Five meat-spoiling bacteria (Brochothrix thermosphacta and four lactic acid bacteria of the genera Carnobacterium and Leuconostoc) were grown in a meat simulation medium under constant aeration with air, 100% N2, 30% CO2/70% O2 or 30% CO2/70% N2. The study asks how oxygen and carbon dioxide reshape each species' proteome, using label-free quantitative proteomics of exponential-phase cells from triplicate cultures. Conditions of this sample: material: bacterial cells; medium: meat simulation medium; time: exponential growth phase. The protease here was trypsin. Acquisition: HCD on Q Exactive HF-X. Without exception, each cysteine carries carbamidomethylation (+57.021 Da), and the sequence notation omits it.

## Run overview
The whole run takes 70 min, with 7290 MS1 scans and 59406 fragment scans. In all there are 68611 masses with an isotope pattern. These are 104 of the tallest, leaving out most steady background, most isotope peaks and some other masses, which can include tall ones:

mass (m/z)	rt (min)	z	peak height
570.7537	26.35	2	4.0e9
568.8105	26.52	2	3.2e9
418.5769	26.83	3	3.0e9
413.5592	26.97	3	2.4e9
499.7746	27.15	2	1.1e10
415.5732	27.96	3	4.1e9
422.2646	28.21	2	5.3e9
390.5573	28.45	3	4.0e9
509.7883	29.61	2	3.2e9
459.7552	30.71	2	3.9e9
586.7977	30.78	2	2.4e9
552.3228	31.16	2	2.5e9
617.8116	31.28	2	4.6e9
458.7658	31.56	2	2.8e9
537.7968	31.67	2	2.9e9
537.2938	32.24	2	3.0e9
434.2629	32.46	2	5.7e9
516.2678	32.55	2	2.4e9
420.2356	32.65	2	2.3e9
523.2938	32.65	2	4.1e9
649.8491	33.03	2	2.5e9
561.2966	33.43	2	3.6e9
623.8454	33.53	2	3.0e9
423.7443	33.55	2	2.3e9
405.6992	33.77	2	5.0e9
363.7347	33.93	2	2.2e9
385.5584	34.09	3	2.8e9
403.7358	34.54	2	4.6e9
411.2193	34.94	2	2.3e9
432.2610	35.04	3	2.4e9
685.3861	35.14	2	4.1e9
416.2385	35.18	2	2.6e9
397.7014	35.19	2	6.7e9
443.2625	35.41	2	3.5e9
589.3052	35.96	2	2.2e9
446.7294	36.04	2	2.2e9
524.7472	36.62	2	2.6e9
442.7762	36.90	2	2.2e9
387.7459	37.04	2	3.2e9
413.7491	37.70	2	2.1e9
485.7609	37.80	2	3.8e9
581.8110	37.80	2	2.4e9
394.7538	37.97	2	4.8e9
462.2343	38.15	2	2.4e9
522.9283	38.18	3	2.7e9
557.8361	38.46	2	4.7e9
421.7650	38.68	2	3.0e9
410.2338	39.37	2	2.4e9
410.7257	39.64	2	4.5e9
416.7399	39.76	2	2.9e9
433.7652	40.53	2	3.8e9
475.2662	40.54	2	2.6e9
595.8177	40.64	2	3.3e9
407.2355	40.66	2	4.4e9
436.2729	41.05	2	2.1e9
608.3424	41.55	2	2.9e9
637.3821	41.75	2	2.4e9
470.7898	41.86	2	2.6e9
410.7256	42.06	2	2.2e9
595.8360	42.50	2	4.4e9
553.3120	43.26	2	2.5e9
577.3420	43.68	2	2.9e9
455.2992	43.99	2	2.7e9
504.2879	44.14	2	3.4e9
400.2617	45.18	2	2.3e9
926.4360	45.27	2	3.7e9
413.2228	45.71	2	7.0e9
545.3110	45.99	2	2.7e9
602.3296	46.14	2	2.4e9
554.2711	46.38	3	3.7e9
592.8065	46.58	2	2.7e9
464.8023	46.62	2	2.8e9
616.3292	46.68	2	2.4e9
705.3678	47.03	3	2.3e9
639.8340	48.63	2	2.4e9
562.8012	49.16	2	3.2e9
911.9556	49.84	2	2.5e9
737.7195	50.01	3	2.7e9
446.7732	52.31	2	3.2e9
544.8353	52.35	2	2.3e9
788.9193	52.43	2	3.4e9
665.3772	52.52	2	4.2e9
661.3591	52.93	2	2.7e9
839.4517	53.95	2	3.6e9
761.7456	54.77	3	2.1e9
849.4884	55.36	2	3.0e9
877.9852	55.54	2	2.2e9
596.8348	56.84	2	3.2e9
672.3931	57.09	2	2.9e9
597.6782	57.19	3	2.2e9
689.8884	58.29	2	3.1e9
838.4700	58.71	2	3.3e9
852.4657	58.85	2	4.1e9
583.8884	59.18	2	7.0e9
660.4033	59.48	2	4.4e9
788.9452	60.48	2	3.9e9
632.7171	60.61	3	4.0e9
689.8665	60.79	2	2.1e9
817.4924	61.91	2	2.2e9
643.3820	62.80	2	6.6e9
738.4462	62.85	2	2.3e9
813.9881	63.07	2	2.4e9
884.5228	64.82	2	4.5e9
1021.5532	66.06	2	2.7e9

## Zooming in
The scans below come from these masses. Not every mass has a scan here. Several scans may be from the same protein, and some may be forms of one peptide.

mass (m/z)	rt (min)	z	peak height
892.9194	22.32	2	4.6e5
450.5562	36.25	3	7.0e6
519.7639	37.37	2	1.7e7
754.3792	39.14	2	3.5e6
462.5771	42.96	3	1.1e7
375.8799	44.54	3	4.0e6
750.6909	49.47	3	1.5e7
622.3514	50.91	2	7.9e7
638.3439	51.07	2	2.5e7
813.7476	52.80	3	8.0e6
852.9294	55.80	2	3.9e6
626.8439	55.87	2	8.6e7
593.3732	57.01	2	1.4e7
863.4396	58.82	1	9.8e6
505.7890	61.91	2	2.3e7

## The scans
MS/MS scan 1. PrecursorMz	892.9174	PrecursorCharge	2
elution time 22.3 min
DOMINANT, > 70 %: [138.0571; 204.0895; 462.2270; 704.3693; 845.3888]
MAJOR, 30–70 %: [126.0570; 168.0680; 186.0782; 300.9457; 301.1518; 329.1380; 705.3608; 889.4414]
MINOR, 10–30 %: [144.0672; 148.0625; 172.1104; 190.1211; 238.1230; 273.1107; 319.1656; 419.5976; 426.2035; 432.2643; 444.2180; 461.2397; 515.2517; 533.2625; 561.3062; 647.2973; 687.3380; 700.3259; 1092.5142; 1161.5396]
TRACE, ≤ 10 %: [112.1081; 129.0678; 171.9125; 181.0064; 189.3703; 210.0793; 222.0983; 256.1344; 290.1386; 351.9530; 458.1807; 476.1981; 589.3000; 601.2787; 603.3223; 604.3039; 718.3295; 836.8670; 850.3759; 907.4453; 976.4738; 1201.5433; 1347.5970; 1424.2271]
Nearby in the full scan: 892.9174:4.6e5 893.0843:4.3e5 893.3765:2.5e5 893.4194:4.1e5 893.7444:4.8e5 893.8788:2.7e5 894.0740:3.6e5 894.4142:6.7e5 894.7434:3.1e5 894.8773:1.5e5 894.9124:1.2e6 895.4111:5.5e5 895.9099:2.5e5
Fragment ions: no ion series assigned
Potential peptides: none found

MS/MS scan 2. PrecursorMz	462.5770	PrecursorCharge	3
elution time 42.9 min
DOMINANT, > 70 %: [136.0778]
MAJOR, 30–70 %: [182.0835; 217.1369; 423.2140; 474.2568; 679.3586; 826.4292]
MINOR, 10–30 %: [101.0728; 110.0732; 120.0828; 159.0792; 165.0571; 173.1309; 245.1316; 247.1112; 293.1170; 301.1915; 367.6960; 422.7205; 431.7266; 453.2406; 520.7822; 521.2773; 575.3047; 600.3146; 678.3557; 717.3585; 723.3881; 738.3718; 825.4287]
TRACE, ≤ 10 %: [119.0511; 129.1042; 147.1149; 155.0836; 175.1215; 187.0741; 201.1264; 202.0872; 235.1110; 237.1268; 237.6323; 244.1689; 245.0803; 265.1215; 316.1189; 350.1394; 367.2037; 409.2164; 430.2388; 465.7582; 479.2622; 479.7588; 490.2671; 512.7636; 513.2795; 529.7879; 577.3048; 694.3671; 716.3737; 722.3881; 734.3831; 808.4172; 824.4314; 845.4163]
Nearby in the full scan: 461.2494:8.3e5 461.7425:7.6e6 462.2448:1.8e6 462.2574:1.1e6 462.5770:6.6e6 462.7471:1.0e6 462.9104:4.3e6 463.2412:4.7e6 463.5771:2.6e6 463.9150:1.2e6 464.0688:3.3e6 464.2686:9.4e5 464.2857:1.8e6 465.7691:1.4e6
Fragment ions: no ion series assigned
Potential peptides: unidentified

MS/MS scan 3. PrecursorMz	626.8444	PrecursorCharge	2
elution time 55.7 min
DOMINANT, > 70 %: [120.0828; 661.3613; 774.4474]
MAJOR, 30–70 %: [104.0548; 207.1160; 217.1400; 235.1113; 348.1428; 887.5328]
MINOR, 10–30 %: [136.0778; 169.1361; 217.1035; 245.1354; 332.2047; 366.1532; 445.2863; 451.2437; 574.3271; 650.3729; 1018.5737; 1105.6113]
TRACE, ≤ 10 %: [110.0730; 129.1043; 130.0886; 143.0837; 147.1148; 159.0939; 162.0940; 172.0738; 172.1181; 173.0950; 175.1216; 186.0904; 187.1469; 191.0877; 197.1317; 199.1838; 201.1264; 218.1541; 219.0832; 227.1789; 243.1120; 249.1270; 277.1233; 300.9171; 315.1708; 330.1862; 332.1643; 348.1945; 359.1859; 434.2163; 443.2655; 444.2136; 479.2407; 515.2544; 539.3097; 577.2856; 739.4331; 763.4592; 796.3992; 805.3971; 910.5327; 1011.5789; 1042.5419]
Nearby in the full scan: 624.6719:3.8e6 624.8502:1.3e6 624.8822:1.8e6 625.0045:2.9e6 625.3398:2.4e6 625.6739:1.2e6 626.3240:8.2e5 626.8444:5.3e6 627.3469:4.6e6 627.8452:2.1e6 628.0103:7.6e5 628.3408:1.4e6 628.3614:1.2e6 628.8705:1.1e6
Fragment ions:
ion	m/z
y7	774.4474
y6	661.3613
F immonium	120.0828
M immonium	104.0548
b3-H2O	348.1428
y8	887.5328
b2	235.1113
a2	207.1160
int ML-CO	217.1400
b3	366.1532
y9	1018.5737
y4	445.2863
int ML	245.1354
y10	1105.6113
y5	574.3271
b2-H2O	217.1035
a4	451.2437
int SM	219.0832
y1-H2O	129.1043
b4	479.2407
y2	218.1541
y1	147.1148
y3-NH3	315.1708
int LL	227.1789
y2-NH3	201.1264
int SM-CO	191.0877
int LL-CO	199.1838
int NA	186.0904
y1-NH3	130.0886
int SELN	444.2136
Potential peptides: {"FSMLLSELNAK": 0.99}

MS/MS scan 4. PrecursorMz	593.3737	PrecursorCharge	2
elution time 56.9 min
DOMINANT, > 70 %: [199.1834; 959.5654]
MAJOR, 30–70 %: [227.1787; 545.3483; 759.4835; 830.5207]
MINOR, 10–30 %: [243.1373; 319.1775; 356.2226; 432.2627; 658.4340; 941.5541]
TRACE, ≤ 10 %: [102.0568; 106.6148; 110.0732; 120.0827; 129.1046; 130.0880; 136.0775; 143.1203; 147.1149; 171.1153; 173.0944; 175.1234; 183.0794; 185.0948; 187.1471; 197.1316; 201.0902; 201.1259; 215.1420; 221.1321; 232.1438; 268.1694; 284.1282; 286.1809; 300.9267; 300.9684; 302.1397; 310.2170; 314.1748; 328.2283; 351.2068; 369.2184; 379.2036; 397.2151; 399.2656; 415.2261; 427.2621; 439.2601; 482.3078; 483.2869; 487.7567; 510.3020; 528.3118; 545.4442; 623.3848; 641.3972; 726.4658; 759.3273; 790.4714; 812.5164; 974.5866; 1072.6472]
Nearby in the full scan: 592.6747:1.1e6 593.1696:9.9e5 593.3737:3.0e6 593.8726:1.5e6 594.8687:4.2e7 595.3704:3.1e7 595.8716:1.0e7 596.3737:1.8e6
Fragment ions:
ion	m/z
a2	199.1834
y9	959.5654
b2	227.1787
y8	830.5207
y5	545.3483
y7	759.4835
y4	432.2627
y6	658.4340
y3	319.1775
b3	356.2226
int LE	243.1373
y9-H2O	941.5541
int TL	215.1420
y10	1072.6472
b5-H2O	510.3020
int LEA	314.1748
y2	232.1438
b5	528.3118
b6-H2O	623.3848
int EAT-H2O	284.1282
y1	175.1234
int TL-CO	187.1471
int LS	201.1259
int EA	201.0902
int LEAT	415.2261
y8-H2O	812.5164
b4	427.2621
int EAT	302.1397
b6	641.3972
E immonium	102.0568
a3	328.2283
int AT	173.0944
int ATL-H2O	268.1694
a4	399.2656
int EA-H2O	183.0794
int TL-H2O	197.1316
int ATL	286.1809
Potential peptides: {"LLEATLLLSGR": 0.99}

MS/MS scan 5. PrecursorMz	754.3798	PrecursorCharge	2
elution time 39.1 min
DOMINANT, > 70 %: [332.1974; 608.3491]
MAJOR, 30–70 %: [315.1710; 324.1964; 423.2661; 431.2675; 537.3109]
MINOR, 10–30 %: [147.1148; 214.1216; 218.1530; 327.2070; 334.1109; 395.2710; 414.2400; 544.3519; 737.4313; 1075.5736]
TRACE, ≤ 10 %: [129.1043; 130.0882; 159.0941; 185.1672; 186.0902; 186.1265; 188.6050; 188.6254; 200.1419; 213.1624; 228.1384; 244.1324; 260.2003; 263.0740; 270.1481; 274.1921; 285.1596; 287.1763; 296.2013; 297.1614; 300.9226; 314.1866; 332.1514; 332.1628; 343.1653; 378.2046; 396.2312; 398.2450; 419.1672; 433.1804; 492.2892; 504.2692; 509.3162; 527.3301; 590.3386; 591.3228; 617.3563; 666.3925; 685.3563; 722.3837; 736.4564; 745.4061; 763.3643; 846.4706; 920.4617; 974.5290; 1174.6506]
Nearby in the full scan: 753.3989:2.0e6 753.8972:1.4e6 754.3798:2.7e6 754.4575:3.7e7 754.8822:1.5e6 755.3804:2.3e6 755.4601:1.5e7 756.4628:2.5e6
Fragment ions: no ion series assigned
Potential peptides: none found

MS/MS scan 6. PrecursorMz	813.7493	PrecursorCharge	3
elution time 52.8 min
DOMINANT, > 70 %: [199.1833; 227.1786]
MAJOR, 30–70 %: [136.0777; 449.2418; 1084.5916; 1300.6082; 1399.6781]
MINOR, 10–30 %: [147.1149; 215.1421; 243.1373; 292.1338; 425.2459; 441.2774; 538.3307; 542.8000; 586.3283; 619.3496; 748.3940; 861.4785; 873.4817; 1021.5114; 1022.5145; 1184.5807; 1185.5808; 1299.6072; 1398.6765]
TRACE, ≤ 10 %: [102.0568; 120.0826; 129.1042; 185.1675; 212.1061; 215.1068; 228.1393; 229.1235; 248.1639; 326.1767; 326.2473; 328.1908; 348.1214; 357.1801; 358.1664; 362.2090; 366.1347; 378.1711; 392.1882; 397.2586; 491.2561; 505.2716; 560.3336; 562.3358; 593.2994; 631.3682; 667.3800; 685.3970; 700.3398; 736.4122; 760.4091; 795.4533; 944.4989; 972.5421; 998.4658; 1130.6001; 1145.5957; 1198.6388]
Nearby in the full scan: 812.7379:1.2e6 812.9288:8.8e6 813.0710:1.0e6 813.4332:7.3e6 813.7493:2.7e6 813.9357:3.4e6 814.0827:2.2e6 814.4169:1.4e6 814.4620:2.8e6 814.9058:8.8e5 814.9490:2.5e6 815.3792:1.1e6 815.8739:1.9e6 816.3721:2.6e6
Fragment ions:
ion	m/z
Y immonium	136.0777
y9	1084.5916
a2	215.1421
y9++	542.8000
b2	243.1373
y1	147.1149
y10	1198.6388
y6	760.4091
y3	397.2586
y1-H2O	129.1042
b3	358.1664
E immonium	102.0568
int DSY-H2O	348.1214
y5	631.3682
b8	998.4658
int DSY	366.1347
int QVE	357.1801
y4	560.3336
Potential peptides: {"LEDSYYQVELNPNLEAYHLK picked at isotope +1": 0.99}

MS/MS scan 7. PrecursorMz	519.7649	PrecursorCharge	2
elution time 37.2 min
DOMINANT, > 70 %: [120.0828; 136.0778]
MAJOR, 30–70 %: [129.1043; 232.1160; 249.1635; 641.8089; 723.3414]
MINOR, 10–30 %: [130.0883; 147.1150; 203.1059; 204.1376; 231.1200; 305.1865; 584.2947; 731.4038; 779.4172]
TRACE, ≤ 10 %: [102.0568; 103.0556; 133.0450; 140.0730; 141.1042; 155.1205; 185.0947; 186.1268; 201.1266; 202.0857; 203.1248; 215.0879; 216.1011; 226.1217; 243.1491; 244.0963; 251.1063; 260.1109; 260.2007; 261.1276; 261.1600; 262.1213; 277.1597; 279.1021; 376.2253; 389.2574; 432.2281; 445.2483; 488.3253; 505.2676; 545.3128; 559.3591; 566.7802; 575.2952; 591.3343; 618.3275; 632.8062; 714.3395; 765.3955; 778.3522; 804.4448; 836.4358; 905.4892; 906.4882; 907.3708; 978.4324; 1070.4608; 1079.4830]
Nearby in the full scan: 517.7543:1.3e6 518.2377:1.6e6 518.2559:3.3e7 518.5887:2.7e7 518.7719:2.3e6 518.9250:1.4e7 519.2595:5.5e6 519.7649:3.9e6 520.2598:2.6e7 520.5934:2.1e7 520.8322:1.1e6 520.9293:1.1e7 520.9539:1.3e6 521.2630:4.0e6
Fragment ions:
ion	m/z
F immonium	120.0828
y1-H2O	129.1043
a2	232.1160
y1	147.1150
y1-NH3	130.0883
y7	779.4172
y4	432.2281
b2	260.1109
a1	133.0450
y2-H2O	243.1491
y5	545.3128
y2	261.1600
Potential peptides: {"CVSFIGNNK": 0.99}

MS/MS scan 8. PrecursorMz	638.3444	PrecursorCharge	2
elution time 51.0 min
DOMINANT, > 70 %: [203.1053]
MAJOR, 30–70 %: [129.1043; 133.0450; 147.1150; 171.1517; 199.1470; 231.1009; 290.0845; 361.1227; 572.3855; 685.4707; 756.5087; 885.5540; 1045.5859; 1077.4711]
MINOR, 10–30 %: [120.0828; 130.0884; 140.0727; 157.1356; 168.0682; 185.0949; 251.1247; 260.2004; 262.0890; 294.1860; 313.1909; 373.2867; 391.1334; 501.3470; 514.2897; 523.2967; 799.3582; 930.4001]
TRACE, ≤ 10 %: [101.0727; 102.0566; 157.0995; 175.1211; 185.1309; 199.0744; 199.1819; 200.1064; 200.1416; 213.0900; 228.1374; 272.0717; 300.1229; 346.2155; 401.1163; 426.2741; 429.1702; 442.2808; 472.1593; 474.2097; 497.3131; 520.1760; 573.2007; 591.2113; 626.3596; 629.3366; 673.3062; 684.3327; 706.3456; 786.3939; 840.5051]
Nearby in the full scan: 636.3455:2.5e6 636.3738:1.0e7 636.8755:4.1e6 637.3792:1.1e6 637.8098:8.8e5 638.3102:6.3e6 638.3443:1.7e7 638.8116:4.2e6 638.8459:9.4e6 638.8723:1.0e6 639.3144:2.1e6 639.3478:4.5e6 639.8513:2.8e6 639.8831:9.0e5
Fragment ions:
ion	m/z
a2	203.1053
y7	756.5087
b2	231.1009
y9	1045.5859
y5	572.3855
C(cam) immonium	133.0450
y6	685.4707
y8	885.5540
int EC	290.0845
y1-H2O	129.1043
int CEA	361.1227
y1	147.1150
y2	260.2004
int IAQ	313.1909
y9++	523.2967
y3	373.2867
int EC-CO	262.0890
y4	501.3470
b3	391.1334
y1-NH3	130.0884
y9-H2O++	514.2897
int AI-CO	157.1356
b5	591.2113
int CEAI	474.2097
int AQ	200.1064
int EC-H2O	272.0717
int IAQL	426.2741
int AI	185.1309
b4	520.1760
b5-H2O	573.2007
E immonium	102.0566
precursor-H2O++	629.3366
b2-H2O	213.0900
Q immonium	101.0727
Potential peptides: {"TECEAIAQLIK": 0.99}
Further peaks fit a co-eluting peptide: VVFMDSSTDFK/2 at m/z 638.31, with b2 199.1470, y2 294.1860, b3 346.2155, y6 684.3327, y7 799.3582, y8 930.4001, y9 1077.4711

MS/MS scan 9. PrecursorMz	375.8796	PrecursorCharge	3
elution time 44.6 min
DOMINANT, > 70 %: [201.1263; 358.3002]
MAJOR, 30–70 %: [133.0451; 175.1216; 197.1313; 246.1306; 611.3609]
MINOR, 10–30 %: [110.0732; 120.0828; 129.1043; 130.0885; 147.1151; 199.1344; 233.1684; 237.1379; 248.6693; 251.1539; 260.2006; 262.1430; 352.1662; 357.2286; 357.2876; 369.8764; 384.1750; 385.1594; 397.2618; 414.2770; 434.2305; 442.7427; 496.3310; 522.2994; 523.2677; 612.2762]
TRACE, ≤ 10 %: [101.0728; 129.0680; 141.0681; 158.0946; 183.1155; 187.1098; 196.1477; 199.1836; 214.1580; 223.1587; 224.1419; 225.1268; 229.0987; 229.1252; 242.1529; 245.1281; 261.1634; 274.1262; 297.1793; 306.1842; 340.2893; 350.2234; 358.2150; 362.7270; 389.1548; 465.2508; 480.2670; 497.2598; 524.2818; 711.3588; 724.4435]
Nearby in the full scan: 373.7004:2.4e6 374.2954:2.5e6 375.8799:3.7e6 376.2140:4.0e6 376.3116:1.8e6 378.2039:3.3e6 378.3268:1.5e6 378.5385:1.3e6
Fragment ions:
ion	m/z
y5	611.3609
C(cam) immonium	133.0451
y1	147.1151
y3	397.2618
y4++	248.6693
H immonium	110.0732
b3-H2O	384.1750
y1-H2O	129.1043
y2	260.2006
int DVH	352.1662
precursor-H2O+++	369.8764
b3-NH3	385.1594
y1-NH3	130.0885
y4	496.3310
y7++	442.7427
y7-NH3++	434.2305
y3++	199.1344
int LDVH	465.2508
y6	724.4435
b2-H2O	224.1419
b2-NH3	225.1268
y5++	306.1842
int CLD	389.1548
a2	214.1580
y6++	362.7270
int VHL	350.2234
y5-H2O++	297.1793
b4-H2O	497.2598
a1	101.0728
b6-H2O	711.3588
b2	242.1529
Potential peptides: {"QLCLDVHLK": 0.99}

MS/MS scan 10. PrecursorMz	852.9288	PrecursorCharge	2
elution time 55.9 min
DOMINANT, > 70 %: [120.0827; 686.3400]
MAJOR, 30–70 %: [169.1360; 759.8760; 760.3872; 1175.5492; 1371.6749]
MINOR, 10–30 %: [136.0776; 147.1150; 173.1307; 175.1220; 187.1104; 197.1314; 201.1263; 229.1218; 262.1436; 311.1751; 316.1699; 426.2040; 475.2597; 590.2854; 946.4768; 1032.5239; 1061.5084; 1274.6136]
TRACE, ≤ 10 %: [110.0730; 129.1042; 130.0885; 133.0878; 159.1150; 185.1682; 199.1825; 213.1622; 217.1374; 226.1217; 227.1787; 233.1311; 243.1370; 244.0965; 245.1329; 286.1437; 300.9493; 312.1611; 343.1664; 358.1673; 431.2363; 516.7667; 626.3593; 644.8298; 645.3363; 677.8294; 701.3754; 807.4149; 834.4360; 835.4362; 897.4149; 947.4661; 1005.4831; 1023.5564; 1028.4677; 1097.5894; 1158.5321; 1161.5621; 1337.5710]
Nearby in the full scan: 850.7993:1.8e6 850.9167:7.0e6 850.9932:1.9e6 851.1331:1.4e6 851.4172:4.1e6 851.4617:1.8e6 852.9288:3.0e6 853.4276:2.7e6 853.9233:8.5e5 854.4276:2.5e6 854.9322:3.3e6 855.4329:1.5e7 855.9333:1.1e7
Fragment ions:
ion	m/z
F immonium	120.0827
y12++	686.3400
y7	760.3872
int PV-CO	169.1360
y12	1371.6749
y10	1175.5492
y13++	759.8760
int PV	197.1314
y8	946.4768
b3-H2O	316.1699
int PVND	426.2040
y1	147.1150
y2	262.1436
y9	1061.5084
y11	1274.6136
int LD-CO	201.1263
y4	475.2597
int LD	229.1218
b2	187.1104
int PVN	311.1751
y5	590.2854
y1-H2O	129.1042
int FP	245.1329
y12-NH3++	677.8294
y1-NH3	130.0885
int GLD	286.1437
int FP-CO	217.1374
b4	431.2363
a2	159.1150
y10-NH3	1158.5321
int LDN	343.1664
Potential peptides: {"VSFPVNDWGLDNVDK": 0.99}

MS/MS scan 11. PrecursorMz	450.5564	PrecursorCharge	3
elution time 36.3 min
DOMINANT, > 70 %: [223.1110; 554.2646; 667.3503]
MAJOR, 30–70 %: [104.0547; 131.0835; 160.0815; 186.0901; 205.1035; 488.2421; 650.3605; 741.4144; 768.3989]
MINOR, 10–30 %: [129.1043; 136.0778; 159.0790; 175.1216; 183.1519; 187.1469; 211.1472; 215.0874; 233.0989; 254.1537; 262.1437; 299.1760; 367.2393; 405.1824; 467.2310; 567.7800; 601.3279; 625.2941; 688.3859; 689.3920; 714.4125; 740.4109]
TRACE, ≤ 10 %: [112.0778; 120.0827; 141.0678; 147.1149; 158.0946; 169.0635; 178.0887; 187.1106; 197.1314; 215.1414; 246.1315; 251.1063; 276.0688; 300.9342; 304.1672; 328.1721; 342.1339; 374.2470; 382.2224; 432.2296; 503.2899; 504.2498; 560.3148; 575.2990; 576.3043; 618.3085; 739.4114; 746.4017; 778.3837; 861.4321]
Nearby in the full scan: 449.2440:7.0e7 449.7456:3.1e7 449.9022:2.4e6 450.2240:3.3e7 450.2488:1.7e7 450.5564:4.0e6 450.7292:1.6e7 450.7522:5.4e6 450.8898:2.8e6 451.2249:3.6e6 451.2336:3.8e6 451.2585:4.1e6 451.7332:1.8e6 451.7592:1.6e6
Fragment ions:
ion	m/z
y1	175.1216
y9++	625.2941
y8++	567.7800
y4	618.3085
y6	861.4321
y3	432.2296
a2	187.1106
y2	304.1672
y5	746.4017
y1-NH3	158.0946
Potential peptides: {"VDCLDKWQER picked at isotope +1": 0.90}

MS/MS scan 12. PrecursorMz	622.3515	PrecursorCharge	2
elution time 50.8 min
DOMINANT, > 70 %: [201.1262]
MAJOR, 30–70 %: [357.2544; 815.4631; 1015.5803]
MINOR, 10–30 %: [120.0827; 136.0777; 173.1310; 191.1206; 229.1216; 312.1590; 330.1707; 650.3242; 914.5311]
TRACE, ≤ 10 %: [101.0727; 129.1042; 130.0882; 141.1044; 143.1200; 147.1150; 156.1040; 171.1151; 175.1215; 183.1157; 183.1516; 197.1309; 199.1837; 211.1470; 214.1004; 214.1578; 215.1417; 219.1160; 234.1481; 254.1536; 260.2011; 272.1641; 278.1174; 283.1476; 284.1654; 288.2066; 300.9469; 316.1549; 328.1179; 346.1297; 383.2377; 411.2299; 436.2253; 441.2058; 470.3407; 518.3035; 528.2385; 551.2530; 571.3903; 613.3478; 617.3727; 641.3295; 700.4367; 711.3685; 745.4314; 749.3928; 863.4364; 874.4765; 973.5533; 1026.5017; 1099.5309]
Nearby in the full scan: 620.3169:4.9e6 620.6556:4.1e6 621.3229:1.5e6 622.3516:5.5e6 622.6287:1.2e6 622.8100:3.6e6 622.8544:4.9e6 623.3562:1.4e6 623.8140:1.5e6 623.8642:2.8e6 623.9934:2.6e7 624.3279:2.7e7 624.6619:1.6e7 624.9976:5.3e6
Fragment ions:
ion	m/z
a2	201.1262
y3	357.2544
y7	815.4631
y9	1015.5803
b2	229.1216
b3-H2O	312.1590
y8	914.5311
b3	330.1707
y1	147.1150
y6	700.4367
y1-H2O	129.1042
y4	470.3407
y5	571.3903
b4-H2O	411.2299
int LP-CO	183.1516
int IT-H2O	197.1309
y1-NH3	130.0882
int LP	211.1470
int TVD	316.1549
int DET	346.1297
y2	260.2011
precursor-H2O++	613.3478
int IT	215.1417
int DET-H2O	328.1179
Potential peptides: {"DITVDETLPIK": 0.99}
Further peaks fit a co-eluting peptide: GLTVEQVTELR/2 at m/z 622.86, with b2 171.1151, y1 175.1215, b3 272.1641, y2 288.2066, y4 518.3035, y5 617.3727, y6 745.4314, y7 874.4765

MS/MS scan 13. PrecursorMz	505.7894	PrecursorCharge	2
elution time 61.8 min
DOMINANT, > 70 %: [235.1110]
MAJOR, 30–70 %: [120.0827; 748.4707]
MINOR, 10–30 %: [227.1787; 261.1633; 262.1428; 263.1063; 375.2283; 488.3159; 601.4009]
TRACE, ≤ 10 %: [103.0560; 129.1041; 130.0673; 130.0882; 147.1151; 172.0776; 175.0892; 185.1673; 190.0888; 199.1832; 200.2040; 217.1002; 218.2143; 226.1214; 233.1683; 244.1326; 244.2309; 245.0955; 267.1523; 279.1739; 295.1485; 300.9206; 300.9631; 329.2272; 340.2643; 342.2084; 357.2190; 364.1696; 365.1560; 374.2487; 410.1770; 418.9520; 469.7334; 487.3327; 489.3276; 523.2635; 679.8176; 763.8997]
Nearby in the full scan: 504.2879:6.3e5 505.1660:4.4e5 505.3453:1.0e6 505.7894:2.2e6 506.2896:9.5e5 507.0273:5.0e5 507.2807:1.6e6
Fragment ions:
ion	m/z
a2	235.1110
F immonium	120.0827
y6	748.4707
y3	375.2283
y5	601.4009
b2	263.1063
y4	488.3159
y2	262.1428
int LI	227.1787
int FL	261.1633
y1	147.1151
int FLI	374.2487
int LI-CO	199.1832
int FL-CO	233.1683
b3	410.1770
y1-H2O	129.1041
y1-NH3	130.0882
int ILD	342.2084
int FF-CO	267.1523
b2-H2O	245.0955
int FLIL	487.3327
b4	523.2635
y2-H2O	244.1326
int FF	295.1485
int LIL	340.2643
y3-H2O	357.2190
Potential peptides: {"DFFLILDK": 0.99}

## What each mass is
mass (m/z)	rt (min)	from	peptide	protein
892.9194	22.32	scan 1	no label	-
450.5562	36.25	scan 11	VDCLDKWQER picked at isotope +1	aroD
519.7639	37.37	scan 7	CVSFIGNNK	aroD
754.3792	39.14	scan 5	no label	-
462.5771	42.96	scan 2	no label	-
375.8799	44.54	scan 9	QLCLDVHLK	Uncharacterized protein (A0A1D2LUR8)
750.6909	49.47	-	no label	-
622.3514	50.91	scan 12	DITVDETLPIK	Uncharacterized protein (A0A1D2LUR8)
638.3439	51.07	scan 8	TECEAIAQLIK	aroD
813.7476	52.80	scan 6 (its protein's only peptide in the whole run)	LEDSYYQVELNPNLEAYHLK picked at isotope +1	DUF3290 domain-containing protein (A0A1D2L4R9) (rests on one peptide)
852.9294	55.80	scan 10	VSFPVNDWGLDNVDK	psd
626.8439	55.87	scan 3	FSMLLSELNAK	Uncharacterized protein (A0A1D2LUR8)
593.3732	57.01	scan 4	LLEATLLLSGR	aroD
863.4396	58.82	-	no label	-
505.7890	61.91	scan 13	DFFLILDK	Uncharacterized protein (A0A1D2LUR8)

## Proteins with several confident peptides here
- Scans 3, 9, 12 and 13: 4 peptides of Uncharacterized protein (CNY62_12390, A0A1D2LUR8). These scans cover residues 128-144, 209-219 and 235-245 of its 275 residues.
- Scans 4, 7, 8 and 11: 4 peptides of 3-dehydroquinate dehydratase (aroD, A0A1D2KP01). These scans cover residues 20-28, 52-72 and 187-197 of its 250 residues.